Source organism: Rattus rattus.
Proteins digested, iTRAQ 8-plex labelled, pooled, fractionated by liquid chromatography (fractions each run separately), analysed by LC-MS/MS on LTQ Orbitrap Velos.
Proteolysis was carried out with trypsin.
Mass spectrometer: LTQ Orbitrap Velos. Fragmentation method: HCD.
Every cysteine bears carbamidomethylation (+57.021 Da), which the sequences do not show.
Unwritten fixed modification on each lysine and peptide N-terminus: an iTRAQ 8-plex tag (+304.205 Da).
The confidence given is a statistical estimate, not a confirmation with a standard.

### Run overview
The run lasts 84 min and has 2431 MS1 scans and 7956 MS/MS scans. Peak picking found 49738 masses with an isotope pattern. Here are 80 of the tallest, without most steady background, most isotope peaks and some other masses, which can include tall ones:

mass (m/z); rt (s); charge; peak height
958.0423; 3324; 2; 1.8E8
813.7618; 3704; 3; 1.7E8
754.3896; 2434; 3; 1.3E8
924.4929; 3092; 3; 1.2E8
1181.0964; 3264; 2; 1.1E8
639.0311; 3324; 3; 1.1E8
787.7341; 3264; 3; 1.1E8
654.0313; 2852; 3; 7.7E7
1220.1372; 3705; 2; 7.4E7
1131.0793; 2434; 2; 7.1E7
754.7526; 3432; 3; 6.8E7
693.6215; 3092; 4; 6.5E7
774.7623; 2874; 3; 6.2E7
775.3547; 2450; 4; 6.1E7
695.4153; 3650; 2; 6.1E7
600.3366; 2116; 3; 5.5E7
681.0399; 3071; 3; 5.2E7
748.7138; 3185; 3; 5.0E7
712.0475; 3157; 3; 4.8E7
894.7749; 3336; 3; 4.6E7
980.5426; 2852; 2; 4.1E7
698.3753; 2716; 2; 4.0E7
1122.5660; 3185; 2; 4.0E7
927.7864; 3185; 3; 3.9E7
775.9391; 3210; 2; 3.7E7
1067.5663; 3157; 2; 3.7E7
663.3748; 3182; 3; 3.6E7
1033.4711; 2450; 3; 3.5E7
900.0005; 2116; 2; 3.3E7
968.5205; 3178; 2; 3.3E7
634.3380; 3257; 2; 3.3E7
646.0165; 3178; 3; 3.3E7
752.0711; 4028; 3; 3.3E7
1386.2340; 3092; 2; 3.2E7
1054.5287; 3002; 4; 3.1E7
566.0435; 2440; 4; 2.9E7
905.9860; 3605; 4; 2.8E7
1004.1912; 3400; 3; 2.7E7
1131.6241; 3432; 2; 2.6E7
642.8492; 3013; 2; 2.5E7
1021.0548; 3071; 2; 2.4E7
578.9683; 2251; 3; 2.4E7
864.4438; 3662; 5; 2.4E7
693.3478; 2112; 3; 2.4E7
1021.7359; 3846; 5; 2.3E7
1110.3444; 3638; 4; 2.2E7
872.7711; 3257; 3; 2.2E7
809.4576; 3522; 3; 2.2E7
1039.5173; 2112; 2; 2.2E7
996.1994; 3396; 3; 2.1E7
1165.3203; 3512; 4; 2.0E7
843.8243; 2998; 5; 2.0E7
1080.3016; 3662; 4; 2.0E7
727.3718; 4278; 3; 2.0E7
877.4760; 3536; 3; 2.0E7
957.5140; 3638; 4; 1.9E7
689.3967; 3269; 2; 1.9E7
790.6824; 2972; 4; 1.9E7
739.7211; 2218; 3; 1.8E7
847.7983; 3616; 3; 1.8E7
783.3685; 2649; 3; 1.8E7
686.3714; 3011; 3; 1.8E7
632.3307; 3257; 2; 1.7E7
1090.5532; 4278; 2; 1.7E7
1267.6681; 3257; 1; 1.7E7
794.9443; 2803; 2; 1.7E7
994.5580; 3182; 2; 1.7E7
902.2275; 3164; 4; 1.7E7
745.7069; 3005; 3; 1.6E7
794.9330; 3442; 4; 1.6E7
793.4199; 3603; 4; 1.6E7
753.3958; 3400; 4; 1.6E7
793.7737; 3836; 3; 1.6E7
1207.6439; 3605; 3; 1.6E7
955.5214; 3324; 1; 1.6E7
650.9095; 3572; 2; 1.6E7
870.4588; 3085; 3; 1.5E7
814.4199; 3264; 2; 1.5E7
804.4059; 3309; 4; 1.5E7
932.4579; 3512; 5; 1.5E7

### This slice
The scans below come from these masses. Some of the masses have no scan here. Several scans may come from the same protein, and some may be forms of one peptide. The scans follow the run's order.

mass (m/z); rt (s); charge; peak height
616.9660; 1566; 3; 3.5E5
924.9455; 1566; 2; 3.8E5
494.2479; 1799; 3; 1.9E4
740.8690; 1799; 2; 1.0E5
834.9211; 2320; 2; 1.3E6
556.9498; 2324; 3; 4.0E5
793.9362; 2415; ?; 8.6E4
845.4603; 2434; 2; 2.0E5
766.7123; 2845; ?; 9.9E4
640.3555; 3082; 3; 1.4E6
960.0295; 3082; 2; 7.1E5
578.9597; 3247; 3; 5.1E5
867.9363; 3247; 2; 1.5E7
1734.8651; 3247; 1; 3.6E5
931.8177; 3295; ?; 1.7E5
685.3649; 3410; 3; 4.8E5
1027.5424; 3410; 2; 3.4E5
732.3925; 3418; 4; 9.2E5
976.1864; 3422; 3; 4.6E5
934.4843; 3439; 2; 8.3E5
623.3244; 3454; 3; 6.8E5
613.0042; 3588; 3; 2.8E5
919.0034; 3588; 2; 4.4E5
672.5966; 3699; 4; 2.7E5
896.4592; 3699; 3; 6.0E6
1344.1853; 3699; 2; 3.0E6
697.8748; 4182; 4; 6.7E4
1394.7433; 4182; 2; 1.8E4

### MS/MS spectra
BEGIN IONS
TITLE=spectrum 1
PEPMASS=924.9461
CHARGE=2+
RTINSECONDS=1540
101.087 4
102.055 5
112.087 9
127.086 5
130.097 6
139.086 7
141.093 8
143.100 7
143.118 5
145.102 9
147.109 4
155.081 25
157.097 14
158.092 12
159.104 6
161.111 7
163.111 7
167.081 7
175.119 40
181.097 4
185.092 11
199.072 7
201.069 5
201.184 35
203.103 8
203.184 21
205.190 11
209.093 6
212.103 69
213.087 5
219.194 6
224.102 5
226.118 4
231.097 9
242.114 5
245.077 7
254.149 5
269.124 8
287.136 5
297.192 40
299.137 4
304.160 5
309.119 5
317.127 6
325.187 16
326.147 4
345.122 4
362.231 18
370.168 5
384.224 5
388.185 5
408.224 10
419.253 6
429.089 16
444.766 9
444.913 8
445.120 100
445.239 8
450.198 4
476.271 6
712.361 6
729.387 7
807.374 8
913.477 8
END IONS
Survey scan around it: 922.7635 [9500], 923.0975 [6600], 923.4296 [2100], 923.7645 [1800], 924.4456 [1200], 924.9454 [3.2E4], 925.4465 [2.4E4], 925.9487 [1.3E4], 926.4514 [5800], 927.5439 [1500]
Best candidate: GGGSEDEPSPGGLTER [99%]
From: mRNA cap guanine-N(7) methyltransferase (Rnmt, Q5U2U7, Rattus norvegicus)
What each peak is: 175.119 -> y1, 362.231 -> b1, 158.092 -> y1-NH3, 112.087 -> immonium R-NH3, 807.374 -> b6, 913.477 -> y9, 729.387 -> y7, 419.253 -> b2, 712.361 -> y7-NH3, 476.271 -> b3, 102.055 -> immonium E, 287.136 -> y2-NH3, 388.185 -> y3-NH3, 304.160 -> y2

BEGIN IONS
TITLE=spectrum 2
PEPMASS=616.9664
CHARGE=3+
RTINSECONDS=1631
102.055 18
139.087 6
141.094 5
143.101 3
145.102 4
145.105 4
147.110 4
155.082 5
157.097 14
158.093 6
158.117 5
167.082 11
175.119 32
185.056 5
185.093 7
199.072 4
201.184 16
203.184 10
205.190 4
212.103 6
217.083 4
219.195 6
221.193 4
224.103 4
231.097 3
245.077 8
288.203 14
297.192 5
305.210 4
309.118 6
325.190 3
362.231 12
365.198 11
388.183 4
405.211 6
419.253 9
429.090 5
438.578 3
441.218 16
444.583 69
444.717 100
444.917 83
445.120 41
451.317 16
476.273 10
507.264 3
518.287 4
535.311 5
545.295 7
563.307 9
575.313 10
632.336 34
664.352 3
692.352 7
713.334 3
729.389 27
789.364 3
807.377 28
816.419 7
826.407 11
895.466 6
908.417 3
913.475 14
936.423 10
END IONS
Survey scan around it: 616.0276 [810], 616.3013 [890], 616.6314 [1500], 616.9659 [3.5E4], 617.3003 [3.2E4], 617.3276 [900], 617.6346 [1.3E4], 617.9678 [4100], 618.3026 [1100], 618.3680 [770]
Same neutral mass as scan 1, at another charge, but 2 min later. The peaks in common include that scan's b1, b2, b3, b6, y1, y7 and y9.
Best candidate: GGGSEDEPSPGGLTER [99%]
From: mRNA cap guanine-N(7) methyltransferase (Rnmt, Q5U2U7, Rattus norvegicus)
What each peak is: 632.336 -> y6, 175.119 -> y1, 807.377 -> b6, 729.389 -> y7, 102.055 -> immonium E, 913.475 -> y9, 362.231 -> b1, 365.198 -> y7++, 476.273 -> b3, 575.313 -> y5, 936.423 -> b7, 419.253 -> b2, 563.307 -> b4, 692.352 -> b5, 816.419 -> y8, 545.295 -> b4-H2O, 212.103 -> int(PGG), 158.093 -> y1-NH3, 405.211 -> y3, 895.466 -> y9-H2O, 535.311 -> a4, 305.210 -> intact tag, 388.183 -> y3-NH3, 518.287 -> y4, 325.190 -> int(PGGL), 789.364 -> b6-H2O, 664.352 -> a5, 908.417 -> a7

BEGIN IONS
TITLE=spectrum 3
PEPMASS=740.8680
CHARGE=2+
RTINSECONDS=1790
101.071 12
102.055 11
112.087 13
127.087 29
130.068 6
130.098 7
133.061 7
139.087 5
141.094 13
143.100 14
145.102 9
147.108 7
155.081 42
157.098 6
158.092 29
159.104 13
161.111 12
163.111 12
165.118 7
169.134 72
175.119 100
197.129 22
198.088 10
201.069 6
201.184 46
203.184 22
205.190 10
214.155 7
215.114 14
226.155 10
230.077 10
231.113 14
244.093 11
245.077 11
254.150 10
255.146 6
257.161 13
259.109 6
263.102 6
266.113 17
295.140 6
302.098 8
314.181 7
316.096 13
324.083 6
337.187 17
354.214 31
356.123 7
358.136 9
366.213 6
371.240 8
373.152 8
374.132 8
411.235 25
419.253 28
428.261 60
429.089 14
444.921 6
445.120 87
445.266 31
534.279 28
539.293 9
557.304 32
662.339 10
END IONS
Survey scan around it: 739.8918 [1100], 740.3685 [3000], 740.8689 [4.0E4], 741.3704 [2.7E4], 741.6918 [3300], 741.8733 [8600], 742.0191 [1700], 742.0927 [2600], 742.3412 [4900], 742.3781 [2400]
Best candidate: NDQFDEGPVR [99%]
From: Phosphatidylinositol glycan anchor biosynthesis, class Q (Pigq, F7F5K8, Rattus norvegicus)
What each peak is: 175.119 -> y1, 428.261 -> y4, 557.304 -> y5, 354.214 -> y3-NH3, 158.092 -> y1-NH3, 534.279 -> b2, 419.253 -> b1, 411.235 -> y4-NH3, 112.087 -> immonium R-NH3, 257.161 -> y2-NH3, 101.071 -> immonium Q, 102.055 -> immonium E, 254.150 -> int(GPV), 662.339 -> b3, 539.293 -> y5-H2O, 371.240 -> y3, 302.098 -> int(DEG)

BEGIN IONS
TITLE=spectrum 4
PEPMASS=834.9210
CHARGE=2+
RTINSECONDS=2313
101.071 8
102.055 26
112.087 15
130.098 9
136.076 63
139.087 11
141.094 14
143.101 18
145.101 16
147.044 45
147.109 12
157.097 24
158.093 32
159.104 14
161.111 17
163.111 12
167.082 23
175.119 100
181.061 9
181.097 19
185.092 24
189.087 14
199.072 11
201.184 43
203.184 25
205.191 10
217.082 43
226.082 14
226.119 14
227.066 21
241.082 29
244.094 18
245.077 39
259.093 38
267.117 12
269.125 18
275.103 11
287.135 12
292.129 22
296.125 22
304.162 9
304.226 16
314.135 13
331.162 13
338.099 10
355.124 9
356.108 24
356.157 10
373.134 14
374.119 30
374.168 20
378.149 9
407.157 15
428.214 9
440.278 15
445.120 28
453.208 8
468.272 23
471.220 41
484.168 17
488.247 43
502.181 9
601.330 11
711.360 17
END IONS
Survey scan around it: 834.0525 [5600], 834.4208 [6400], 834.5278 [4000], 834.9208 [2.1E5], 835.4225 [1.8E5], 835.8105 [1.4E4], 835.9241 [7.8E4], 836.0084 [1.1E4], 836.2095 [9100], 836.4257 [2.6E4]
Best candidate: YQDEEVLPSER [99%]
From: Disks large homolog 1 (Dlg1, Q62696, Rattus norvegicus)
What each peak is: 175.119 -> y1, 136.076 -> immonium Y, 488.247 -> y4, 471.220 -> y4-NH3, 158.093 -> y1-NH3, 374.119 -> int(DEE), 102.055 -> immonium E, 356.108 -> int(DEE-H2O), 468.272 -> b1, 296.125 -> int(PSE-H2O), 374.168 -> y3-NH3, 711.360 -> b3, 440.278 -> a1, 112.087 -> immonium R-NH3, 373.134 -> int(QDE), 314.135 -> int(PSE), 287.135 -> y2-NH3, 601.330 -> y5, 304.162 -> y2, 502.181 -> int(QDEE), 355.124 -> int(QDE-H2O), 101.071 -> immonium Q

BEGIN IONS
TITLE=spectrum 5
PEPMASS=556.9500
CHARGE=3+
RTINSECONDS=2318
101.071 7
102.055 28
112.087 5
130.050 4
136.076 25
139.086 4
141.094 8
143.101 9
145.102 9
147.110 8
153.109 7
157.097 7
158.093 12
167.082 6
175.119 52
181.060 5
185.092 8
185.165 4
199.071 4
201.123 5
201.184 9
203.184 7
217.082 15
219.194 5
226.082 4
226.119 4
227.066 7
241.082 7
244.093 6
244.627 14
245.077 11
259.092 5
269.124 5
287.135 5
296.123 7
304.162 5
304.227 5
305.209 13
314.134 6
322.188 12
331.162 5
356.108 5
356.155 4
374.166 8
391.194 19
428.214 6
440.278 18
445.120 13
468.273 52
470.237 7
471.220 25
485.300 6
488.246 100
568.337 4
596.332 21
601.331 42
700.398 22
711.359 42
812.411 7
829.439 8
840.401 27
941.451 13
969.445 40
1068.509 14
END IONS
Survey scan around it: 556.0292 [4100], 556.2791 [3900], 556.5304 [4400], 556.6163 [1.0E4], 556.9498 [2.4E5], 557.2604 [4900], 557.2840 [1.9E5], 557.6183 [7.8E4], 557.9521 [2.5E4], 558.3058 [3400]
Same neutral mass as scan 4, in a different charge state and at about the same time. Recurring here: scan 4's b1, b3, y1, y2, y4 and y5.
Best candidate: YQDEEVLPSER [99%]
From: Disks large homolog 1 (Dlg1, Q62696, Rattus norvegicus)
What each peak is: 488.246 -> y4, 468.273 -> b1, 175.119 -> y1, 711.359 -> b3, 601.331 -> y5, 969.445 -> b5, 102.055 -> immonium E, 840.401 -> b4, 471.220 -> y4-NH3, 136.076 -> immonium Y, 700.398 -> y6, 596.332 -> b2, 391.194 -> y3, 440.278 -> a1, 217.082 -> int(SE), 1068.509 -> b6, 244.627 -> y4++, 305.209 -> intact tag, 941.451 -> y8-NH3, 158.093 -> y1-NH3, 245.077 -> int(DE), 185.092 -> int(PS), 829.439 -> y7, 374.166 -> y3-NH3, 812.411 -> y7-NH3, 241.082 -> int(EE-H2O), 157.097 -> int(PS-CO), 470.237 -> y4-H2O, 227.066 -> int(DE-H2O), 101.071 -> immonium Q, 296.123 -> int(PSE-H2O), 167.082 -> int(PS-H2O), 244.093 -> int(QD), 314.134 -> int(PSE), 287.135 -> y2-NH3, 304.162 -> y2, 259.092 -> int(EE), 112.087 -> immonium R-NH3, 199.071 -> int(SE-H2O), 568.337 -> a2

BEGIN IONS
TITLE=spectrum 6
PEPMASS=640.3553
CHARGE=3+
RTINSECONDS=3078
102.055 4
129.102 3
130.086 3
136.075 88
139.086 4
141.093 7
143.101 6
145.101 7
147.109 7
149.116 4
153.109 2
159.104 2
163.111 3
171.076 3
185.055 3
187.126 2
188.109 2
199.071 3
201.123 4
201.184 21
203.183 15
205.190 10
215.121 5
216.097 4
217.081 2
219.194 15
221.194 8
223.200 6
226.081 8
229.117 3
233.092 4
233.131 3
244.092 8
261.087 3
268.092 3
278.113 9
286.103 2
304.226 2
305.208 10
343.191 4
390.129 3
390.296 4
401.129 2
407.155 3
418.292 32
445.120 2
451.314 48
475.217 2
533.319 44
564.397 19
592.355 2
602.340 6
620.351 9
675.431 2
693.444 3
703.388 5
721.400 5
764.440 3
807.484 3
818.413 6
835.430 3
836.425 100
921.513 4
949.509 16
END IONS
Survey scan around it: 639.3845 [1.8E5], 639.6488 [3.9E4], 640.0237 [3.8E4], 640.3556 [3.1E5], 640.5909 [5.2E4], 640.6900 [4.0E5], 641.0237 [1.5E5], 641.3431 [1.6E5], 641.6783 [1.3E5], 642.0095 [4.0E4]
Best candidate: LDSTDIYNELK [99%]
From: Tripeptidyl-peptidase 2 (Tpp2, Q64560, Rattus norvegicus)
What each peak is: 836.425 -> b5, 136.075 -> immonium Y, 451.314 -> y1, 533.319 -> b2, 418.292 -> b1, 564.397 -> y2, 949.509 -> b6, 305.208 -> intact tag, 620.351 -> b3, 278.113 -> int(YN), 226.081 -> int(NE-H2O), 244.092 -> int(NE), 818.413 -> b5-H2O, 602.340 -> b3-H2O, 703.388 -> b4-H2O, 721.400 -> b4, 390.296 -> a1, 216.097 -> int(NE-CO), 201.123 -> int(DI-CO), 102.055 -> immonium E, 921.513 -> a6, 693.444 -> y3, 407.155 -> int(YNE), 229.117 -> int(DI), 807.484 -> y4, 199.071 -> int(TD-H2O), 217.081 -> int(TD), 675.431 -> y3-H2O, 592.355 -> a3

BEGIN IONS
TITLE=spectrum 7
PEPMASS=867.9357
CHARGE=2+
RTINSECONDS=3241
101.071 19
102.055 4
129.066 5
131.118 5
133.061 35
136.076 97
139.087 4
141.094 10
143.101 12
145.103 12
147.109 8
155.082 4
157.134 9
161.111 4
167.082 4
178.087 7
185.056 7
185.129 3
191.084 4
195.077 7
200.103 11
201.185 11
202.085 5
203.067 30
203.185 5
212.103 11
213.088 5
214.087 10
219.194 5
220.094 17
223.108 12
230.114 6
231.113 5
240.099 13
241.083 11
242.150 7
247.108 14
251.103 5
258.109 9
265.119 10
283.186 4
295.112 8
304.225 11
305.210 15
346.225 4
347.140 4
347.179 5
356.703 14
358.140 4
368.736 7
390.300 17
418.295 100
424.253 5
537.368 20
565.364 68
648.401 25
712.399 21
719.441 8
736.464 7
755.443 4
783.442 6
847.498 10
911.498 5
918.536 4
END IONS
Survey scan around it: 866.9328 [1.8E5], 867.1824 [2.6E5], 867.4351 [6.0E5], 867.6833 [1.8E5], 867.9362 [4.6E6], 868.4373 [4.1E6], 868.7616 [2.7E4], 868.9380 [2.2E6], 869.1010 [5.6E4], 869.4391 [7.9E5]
Best candidate: LFM(+15.99)AQALQEYSN [99%]
From: Eukaryotic translation initiation factor 3 subunit H (Eif3h, Q6P9U8, Rattus norvegicus)
What each peak is: 418.295 -> b1, 136.076 -> immonium Y, 565.364 -> b2, 133.061 -> y1, 203.067 -> y2-NH3, 648.401 -> b3-CH4SO, 712.399 -> b3, 537.368 -> a2, 101.071 -> immonium Q, 390.300 -> a1, 220.094 -> y2, 305.210 -> intact tag, 240.099 -> int(QE-H2O), 223.108 -> int(YS-CO), 200.103 -> int(AQ), 847.498 -> b5-CH4SO, 258.109 -> int(QE), 157.134 -> int(AL-CO), 295.112 -> int(FM(+15.99)), 719.441 -> b4-CH4SO, 242.150 -> int(LQ), 230.114 -> int(QE-CO), 783.442 -> b4, 911.498 -> b5, 251.103 -> int(YS), 202.085 -> y2-H2O, 347.140 -> int(M(+15.99)AQ), 102.055 -> immonium E, 918.536 -> b6-CH4SO, 755.443 -> a4, 185.129 -> int(AL)

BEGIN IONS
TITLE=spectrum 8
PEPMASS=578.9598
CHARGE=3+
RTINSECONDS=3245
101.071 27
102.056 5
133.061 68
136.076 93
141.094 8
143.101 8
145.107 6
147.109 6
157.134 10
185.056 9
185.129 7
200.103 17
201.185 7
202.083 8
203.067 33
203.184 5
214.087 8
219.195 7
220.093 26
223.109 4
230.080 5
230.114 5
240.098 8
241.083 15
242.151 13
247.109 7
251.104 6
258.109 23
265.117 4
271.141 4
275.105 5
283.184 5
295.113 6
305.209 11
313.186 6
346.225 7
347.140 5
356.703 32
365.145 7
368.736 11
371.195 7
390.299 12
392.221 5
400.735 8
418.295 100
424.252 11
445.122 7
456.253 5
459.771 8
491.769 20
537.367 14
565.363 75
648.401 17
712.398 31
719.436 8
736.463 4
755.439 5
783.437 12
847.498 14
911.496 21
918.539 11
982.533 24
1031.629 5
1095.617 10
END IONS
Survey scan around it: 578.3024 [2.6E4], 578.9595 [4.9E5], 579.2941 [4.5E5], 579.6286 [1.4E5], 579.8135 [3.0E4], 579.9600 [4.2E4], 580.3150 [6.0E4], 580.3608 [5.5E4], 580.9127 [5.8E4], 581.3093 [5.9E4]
The same neutral mass as scan 7, at another charge and at about the same time. The peaks in common include scan 7's b1, b2, b3, b4, b5, y1 and y2.
Best candidate: LFM(+15.99)AQALQEYSN [99%]
From: Eukaryotic translation initiation factor 3 subunit H (Eif3h, Q6P9U8, Rattus norvegicus)
What each peak is: 418.295 -> b1, 136.076 -> immonium Y, 565.363 -> b2, 133.061 -> y1, 203.067 -> y2-NH3, 712.398 -> b3, 101.071 -> immonium Q, 220.093 -> y2, 982.533 -> b6, 258.109 -> int(QE), 911.496 -> b5, 200.103 -> int(AQ), 648.401 -> b3-CH4SO, 537.367 -> a2, 847.498 -> b5-CH4SO, 242.151 -> int(LQ), 390.299 -> a1, 783.437 -> b4, 305.209 -> intact tag, 918.539 -> b6-CH4SO, 157.134 -> int(AL-CO), 1095.617 -> b7, 719.436 -> b4-CH4SO, 240.098 -> int(QE-H2O), 202.083 -> y2-H2O, 185.129 -> int(AL), 371.195 -> int(LQE), 365.145 -> y3-H2O, 313.186 -> int(QAL), 251.104 -> int(YS), 295.113 -> int(FM(+15.99)), 230.114 -> int(QE-CO), 755.439 -> a4, 1031.629 -> b7-CH4SO, 102.056 -> immonium E, 347.140 -> int(M(+15.99)AQ), 223.109 -> int(YS-CO), 271.141 -> int(AQA)

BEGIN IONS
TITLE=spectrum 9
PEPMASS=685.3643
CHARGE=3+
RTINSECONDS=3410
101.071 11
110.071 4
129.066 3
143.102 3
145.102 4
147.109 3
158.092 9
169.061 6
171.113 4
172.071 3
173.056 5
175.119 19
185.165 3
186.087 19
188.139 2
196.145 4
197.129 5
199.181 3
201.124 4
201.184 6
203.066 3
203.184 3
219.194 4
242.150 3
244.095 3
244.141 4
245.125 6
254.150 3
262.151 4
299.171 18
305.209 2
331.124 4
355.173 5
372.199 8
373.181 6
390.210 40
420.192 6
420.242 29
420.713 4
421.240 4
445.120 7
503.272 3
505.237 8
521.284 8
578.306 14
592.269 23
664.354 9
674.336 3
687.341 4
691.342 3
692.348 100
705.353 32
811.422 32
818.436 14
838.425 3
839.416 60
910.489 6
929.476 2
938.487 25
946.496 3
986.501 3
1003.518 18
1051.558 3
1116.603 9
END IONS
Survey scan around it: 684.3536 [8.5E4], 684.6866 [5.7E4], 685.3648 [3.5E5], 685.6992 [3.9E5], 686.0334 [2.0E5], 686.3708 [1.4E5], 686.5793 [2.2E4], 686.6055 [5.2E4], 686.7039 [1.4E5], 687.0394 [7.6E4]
Best candidate: DTGNFVIGQILSDQSR [99%]
From: DNA polymerase alpha catalytic subunit (Pola1, O89042, Rattus norvegicus)
What each peak is: 692.348 -> b4, 839.416 -> b5, 390.210 -> y3, 705.353 -> y6, 811.422 -> a5, 420.242 -> b1, 938.487 -> b6, 592.269 -> y5, 186.087 -> int(GQ), 175.119 -> y1, 299.171 -> int(IGQ), 1003.518 -> y9, 578.306 -> b3, 818.436 -> y7, 101.071 -> immonium Q, 664.354 -> a4, 158.092 -> y1-NH3, 1116.603 -> y10, 505.237 -> y4, 521.284 -> b2, 372.199 -> y3-H2O, 373.181 -> y3-NH3, 245.125 -> y2-NH3, 910.489 -> a6, 420.192 -> int(TGNF), 262.151 -> y2, 201.124 -> int(LS), 687.341 -> y6-H2O, 171.113 -> int(IG), 244.141 -> y2-H2O, 421.240 -> b1 iso1, 331.124 -> int(SDQ), 674.336 -> b4-H2O, 244.095 -> int(DQ), 503.272 -> b2-H2O, 203.066 -> int(SD), 986.501 -> y9-NH3, 242.150 -> int(QI), 946.496 -> y8, 172.071 -> int(GN), 929.476 -> y8-NH3, 305.209 -> intact tag

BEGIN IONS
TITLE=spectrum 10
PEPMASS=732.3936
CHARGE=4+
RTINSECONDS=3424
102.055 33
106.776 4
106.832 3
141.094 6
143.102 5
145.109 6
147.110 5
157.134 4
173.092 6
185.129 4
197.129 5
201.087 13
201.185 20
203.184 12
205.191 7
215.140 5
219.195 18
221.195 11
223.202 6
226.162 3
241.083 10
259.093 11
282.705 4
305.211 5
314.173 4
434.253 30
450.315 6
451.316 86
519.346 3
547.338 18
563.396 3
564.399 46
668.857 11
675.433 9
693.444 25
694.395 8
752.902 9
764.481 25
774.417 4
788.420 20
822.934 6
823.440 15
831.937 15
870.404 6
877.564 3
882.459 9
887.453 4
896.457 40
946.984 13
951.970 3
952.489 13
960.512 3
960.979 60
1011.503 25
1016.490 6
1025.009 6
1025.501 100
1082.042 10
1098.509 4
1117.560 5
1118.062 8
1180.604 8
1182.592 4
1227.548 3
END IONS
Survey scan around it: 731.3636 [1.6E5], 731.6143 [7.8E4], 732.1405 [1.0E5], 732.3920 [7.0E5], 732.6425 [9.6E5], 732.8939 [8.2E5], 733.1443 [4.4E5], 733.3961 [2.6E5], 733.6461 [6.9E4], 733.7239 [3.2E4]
Best candidate: ELFEELDRPAASEEELAELK [99%]
From: DEAH-box helicase 37 (Dhx37, A0ABK0LZ73, Rattus norvegicus)
What each peak is: 1025.501 -> b15++, 451.316 -> y1, 960.979 -> b14++, 564.399 -> y2, 896.457 -> b13++, 102.055 -> immonium E, 434.253 -> b1, 693.444 -> y3, 764.481 -> y4, 788.420 -> b11++, 547.338 -> b2, 831.937 -> b12++, 823.440 -> b4, 201.087 -> int(AE), 952.489 -> b5, 259.093 -> int(EE), 668.857 -> b8++, 1082.042 -> b16++, 241.083 -> int(EE-H2O), 675.433 -> y3-H2O, 752.902 -> b10++, 1118.062 -> b17++ iso1, 1180.604 -> b7, 1016.490 -> b15-H2O++, 173.092 -> int(AE-CO), 822.934 -> b12-H2O++, 1117.560 -> b17++, 305.211 -> intact tag, 282.705 -> y2++, 887.453 -> b13-H2O++, 185.129 -> int(LA), 314.173 -> int(ELA), 157.134 -> int(LA-CO), 951.970 -> b14-H2O++, 877.564 -> y5, 226.162 -> y1++, 519.346 -> a2

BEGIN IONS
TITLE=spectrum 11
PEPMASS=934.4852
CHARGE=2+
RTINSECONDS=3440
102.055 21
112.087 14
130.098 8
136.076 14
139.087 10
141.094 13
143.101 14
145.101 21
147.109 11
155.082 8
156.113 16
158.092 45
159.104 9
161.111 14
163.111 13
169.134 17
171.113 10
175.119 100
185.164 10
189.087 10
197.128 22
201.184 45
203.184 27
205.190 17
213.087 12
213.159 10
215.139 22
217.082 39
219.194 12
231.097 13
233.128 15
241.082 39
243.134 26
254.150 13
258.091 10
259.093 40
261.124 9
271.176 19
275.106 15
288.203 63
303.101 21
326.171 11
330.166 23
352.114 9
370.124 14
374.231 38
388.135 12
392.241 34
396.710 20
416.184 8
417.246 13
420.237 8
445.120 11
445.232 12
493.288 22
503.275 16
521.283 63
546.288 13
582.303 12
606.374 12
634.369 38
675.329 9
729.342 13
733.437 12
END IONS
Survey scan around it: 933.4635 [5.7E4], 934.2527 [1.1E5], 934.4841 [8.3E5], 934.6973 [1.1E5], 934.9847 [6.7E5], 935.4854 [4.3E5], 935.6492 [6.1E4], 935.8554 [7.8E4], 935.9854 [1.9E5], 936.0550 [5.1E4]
Best candidate: SELVAM(+15.99)LEEEELR [99%]
From: ADP-ribosylation factor-like protein 1 (Arl1, P61212, Rattus norvegicus)
What each peak is: 175.119 -> y1, 288.203 -> y2, 521.283 -> b2, 158.092 -> y1-NH3, 634.369 -> b3, 392.241 -> b1, 493.288 -> a2, 102.055 -> immonium E, 271.176 -> y2-NH3, 503.275 -> b2-H2O, 370.124 -> int(EEE-H2O), 112.087 -> immonium R-NH3, 546.288 -> y4, 417.246 -> y3, 606.374 -> a3, 388.135 -> int(EEE), 733.437 -> b4, 675.329 -> y5

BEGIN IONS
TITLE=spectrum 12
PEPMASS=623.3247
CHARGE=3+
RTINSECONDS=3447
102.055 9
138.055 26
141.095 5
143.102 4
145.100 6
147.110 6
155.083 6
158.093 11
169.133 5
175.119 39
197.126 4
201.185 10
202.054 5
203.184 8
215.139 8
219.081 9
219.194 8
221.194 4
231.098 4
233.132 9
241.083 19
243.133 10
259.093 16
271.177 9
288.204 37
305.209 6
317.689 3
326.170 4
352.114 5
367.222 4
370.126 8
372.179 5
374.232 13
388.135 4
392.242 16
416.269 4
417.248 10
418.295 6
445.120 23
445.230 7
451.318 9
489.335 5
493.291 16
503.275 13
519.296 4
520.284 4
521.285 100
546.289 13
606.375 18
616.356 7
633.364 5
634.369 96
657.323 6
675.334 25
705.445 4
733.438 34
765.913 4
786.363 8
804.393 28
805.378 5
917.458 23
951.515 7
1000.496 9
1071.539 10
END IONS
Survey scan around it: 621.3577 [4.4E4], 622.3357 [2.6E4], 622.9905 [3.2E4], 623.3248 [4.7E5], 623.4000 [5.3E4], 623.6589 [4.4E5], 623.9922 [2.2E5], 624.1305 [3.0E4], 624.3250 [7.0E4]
Same neutral mass as scan 11, in a different charge state and at about the same time. Recurring here: scan 11's b2, b3, b4, y1, y2, y3, y4 and y5.
Best candidate: SELVAM(+15.99)LEEEELR [99%]
From: ADP-ribosylation factor-like protein 1 (Arl1, P61212, Rattus norvegicus)
What each peak is: 521.285 -> b2, 634.369 -> b3, 175.119 -> y1, 288.204 -> y2, 733.438 -> b4, 675.334 -> y5, 917.458 -> y7, 241.083 -> int(EE-H2O), 606.375 -> a3, 392.242 -> b1, 259.093 -> int(EE), 493.291 -> a2, 503.275 -> b2-H2O, 546.289 -> y4, 158.093 -> y1-NH3, 243.133 -> int(EL), 1071.539 -> y9-CH4SO, 417.248 -> y3, 102.055 -> immonium E, 1000.496 -> y8-CH4SO, 271.177 -> y2-NH3, 219.081 -> int(AM(+15.99)), 370.126 -> int(EEE-H2O), 215.139 -> int(EL-CO), 786.363 -> y6-H2O, 951.515 -> b6, 616.356 -> b3-H2O, 657.323 -> y5-H2O, 305.209 -> intact tag, 372.179 -> int(LEE), 705.445 -> a4, 388.135 -> int(EEE), 231.098 -> int(EE-CO)

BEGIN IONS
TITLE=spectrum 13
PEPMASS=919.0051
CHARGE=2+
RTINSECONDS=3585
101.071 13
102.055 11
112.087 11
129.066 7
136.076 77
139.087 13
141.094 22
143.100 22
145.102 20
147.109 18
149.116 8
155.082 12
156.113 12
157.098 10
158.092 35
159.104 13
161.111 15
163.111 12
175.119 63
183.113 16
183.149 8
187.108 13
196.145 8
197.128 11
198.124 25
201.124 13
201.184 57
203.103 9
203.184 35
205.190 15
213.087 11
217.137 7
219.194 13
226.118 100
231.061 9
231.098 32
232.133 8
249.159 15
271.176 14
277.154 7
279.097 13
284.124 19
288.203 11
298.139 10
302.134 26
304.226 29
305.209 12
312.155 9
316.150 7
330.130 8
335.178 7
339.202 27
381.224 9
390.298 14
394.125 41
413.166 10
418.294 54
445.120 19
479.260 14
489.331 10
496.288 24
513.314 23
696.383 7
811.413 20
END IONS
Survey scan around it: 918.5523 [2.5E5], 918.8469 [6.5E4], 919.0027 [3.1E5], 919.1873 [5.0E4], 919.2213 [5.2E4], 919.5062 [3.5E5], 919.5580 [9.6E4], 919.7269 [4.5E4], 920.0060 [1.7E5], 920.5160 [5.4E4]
Best candidate: LYDDVTEALPQLR [99%]
From: Probable proline--tRNA ligase, mitochondrial (Pars2, Q5M7W7, Rattus norvegicus)
What each peak is: 136.076 -> immonium Y, 175.119 -> y1, 418.294 -> b1, 394.125 -> int(YDD), 158.092 -> y1-NH3, 339.202 -> int(LPQ), 302.134 -> int(TEA), 496.288 -> y4-NH3, 513.314 -> y4, 811.413 -> b4, 284.124 -> int(TEA-H2O), 271.176 -> y2-NH3, 390.298 -> a1, 101.071 -> immonium Q, 305.209 -> intact tag, 102.055 -> immonium E, 112.087 -> immonium R-NH3, 288.203 -> y2, 298.139 -> int(DVT-H2O), 330.130 -> int(DDV), 696.383 -> b3, 316.150 -> int(DVT)

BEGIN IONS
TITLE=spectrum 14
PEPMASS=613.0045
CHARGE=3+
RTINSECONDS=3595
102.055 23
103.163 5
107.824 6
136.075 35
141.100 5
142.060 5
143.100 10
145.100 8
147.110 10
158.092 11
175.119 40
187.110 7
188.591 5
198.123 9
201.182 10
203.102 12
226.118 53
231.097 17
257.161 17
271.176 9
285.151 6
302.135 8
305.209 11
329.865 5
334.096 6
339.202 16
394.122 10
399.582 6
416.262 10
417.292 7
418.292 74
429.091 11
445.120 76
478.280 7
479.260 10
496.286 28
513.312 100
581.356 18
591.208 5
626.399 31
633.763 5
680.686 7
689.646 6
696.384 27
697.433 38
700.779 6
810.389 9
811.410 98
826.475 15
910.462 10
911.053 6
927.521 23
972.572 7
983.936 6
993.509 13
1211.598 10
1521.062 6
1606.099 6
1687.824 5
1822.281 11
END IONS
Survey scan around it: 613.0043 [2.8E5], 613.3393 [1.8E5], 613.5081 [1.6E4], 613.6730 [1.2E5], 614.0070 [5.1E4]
Same neutral mass as scan 13, at another charge and at about the same time. The peaks in common include that scan's b1, b3, b4, y1 and y4.
Best candidate: LYDDVTEALPQLR [99%]
From: Probable proline--tRNA ligase, mitochondrial (Pars2, Q5M7W7, Rattus norvegicus)
What each peak is: 513.312 -> y4, 811.410 -> b4, 418.292 -> b1, 226.118 -> int(PQ), 175.119 -> y1, 697.433 -> y6, 136.075 -> immonium Y, 626.399 -> y5, 496.286 -> y4-NH3, 696.384 -> b3, 927.521 -> y8, 102.055 -> immonium E, 581.356 -> b2, 231.097 -> int(TE), 257.161 -> y4++, 339.202 -> int(LPQ), 826.475 -> y7, 993.509 -> b6-H2O, 203.102 -> int(TE-CO), 305.209 -> intact tag, 158.092 -> y1-NH3, 416.262 -> y3, 910.462 -> b5, 1211.598 -> b8, 394.122 -> int(YDD), 271.176 -> y2-NH3, 198.123 -> int(PQ-CO), 302.135 -> int(TEA)

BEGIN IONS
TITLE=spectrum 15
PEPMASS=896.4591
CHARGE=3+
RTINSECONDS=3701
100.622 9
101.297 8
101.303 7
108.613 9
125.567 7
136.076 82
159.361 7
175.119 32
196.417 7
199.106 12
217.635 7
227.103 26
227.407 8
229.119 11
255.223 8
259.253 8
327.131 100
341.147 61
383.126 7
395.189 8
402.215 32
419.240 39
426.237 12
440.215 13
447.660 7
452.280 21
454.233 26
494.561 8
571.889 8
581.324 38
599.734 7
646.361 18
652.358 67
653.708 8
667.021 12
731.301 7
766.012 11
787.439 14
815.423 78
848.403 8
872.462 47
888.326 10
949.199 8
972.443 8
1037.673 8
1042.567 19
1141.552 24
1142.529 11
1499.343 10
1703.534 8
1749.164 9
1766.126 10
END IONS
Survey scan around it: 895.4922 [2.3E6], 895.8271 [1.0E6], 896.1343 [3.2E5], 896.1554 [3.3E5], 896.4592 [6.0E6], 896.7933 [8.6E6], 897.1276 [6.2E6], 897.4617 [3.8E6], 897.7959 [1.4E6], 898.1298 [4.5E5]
Best candidate: FEAYPNDLYVEGLPENIPFR [99%]
From: General transcription factor II-I (Gtf2i, Q5U2Y1, Rattus norvegicus)
What each peak is: 327.131 -> int(PND), 136.076 -> immonium Y, 815.423 -> b4, 652.358 -> b3, 341.147 -> int(PEN), 872.462 -> y7, 419.240 -> y3, 581.324 -> b2, 402.215 -> y3-NH3, 175.119 -> y1, 454.233 -> int(LPEN), 227.103 -> int(PE), 1141.552 -> b7, 452.280 -> b1, 1042.567 -> y9, 646.361 -> y5, 787.439 -> a4, 440.215 -> int(PNDL), 199.106 -> int(PE-CO), 229.119 -> int(DL)

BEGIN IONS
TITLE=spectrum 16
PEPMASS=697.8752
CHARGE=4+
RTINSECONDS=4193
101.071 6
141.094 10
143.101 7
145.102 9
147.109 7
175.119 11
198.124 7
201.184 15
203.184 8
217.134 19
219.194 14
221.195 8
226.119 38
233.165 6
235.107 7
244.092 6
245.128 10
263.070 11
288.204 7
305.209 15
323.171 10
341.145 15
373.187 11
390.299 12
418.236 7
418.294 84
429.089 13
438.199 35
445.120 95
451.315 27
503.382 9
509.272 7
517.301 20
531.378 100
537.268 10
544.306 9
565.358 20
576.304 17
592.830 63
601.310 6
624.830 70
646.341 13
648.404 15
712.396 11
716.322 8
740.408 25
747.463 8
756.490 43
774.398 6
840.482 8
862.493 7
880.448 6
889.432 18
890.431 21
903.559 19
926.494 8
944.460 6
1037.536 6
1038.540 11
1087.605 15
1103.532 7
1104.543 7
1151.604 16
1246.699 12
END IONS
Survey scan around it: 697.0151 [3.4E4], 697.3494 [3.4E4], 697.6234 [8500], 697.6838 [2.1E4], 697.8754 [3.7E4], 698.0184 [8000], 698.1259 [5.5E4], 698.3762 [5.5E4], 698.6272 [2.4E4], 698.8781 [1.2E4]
Best candidate: ILPQFLDDFFPPQDVM(+15.99)NK [99%]
From: Huntingtin (Htt, P51111, Rattus norvegicus)
What each peak is: 531.378 -> b2, 418.294 -> b1, 624.830 -> y8++, 592.830 -> y8-CH4SO++, 756.490 -> b4, 438.199 -> int(PPQD), 451.315 -> y1, 565.358 -> y2, 903.559 -> b5, 576.304 -> y7++, 1151.604 -> y7, 1087.605 -> y7-CH4SO, 341.145 -> int(PQD), 305.209 -> intact tag, 648.404 -> y3-CH4SO, 1246.699 -> b8, 390.299 -> a1, 712.396 -> y3, 373.187 -> int(PQF), 323.171 -> int(PPQ), 537.268 -> int(PPQDV), 503.382 -> a2, 544.306 -> y7-CH4SO++, 716.322 -> int(PQFLDD), 747.463 -> y4-CH4SO, 926.494 -> y5, 862.493 -> y5-CH4SO, 1037.536 -> y6-NH3, 101.071 -> immonium Q

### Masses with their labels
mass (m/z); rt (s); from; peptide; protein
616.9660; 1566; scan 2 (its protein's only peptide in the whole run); GGGSEDEPSPGGLTER; Rnmt (rests on one peptide)
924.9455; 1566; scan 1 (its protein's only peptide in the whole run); GGGSEDEPSPGGLTER; Rnmt (rests on one peptide)
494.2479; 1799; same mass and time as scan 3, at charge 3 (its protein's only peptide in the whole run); NDQFDEGPVR; Pigq (rests on one peptide)
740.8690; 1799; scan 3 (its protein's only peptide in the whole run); NDQFDEGPVR; Pigq (rests on one peptide)
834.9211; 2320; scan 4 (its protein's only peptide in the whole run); YQDEEVLPSER; Dlg1 (rests on one peptide)
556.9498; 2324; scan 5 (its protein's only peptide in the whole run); YQDEEVLPSER; Dlg1 (rests on one peptide)
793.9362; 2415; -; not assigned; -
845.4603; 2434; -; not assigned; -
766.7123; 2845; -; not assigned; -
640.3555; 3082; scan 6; LDSTDIYNELK; Tpp2
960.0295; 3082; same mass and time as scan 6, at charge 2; LDSTDIYNELK; Tpp2
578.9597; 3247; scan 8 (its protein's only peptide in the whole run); LFM(+15.99)AQALQEYSN; Eif3h (rests on one peptide)
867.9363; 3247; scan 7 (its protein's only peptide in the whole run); LFM(+15.99)AQALQEYSN; Eif3h (rests on one peptide)
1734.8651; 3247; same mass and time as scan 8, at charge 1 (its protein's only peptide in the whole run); LFM(+15.99)AQALQEYSN; Eif3h (rests on one peptide)
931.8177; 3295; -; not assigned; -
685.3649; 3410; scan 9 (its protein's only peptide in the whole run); DTGNFVIGQILSDQSR; Pola1 (rests on one peptide)
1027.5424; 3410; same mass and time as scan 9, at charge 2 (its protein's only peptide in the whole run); DTGNFVIGQILSDQSR; Pola1 (rests on one peptide)
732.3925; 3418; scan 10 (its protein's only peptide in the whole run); ELFEELDRPAASEEELAELK; Dhx37 (rests on one peptide)
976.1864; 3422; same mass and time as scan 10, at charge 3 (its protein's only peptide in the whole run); ELFEELDRPAASEEELAELK; Dhx37 (rests on one peptide)
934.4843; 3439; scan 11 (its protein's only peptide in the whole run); SELVAM(+15.99)LEEEELR; Arl1 (rests on one peptide)
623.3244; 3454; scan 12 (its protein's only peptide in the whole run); SELVAM(+15.99)LEEEELR; Arl1 (rests on one peptide)
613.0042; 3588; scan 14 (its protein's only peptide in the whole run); LYDDVTEALPQLR; Pars2 (rests on one peptide)
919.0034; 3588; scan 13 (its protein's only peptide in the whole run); LYDDVTEALPQLR; Pars2 (rests on one peptide)
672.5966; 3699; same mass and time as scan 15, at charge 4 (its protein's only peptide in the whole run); FEAYPNDLYVEGLPENIPFR; Gtf2i (rests on one peptide)
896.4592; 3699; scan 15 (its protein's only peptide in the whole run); FEAYPNDLYVEGLPENIPFR; Gtf2i (rests on one peptide)
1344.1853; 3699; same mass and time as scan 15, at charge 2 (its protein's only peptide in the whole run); FEAYPNDLYVEGLPENIPFR; Gtf2i (rests on one peptide)
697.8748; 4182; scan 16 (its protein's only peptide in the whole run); ILPQFLDDFFPPQDVM(+15.99)NK; Htt (rests on one peptide)
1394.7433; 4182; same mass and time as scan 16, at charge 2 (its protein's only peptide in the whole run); ILPQFLDDFFPPQDVM(+15.99)NK; Htt (rests on one peptide)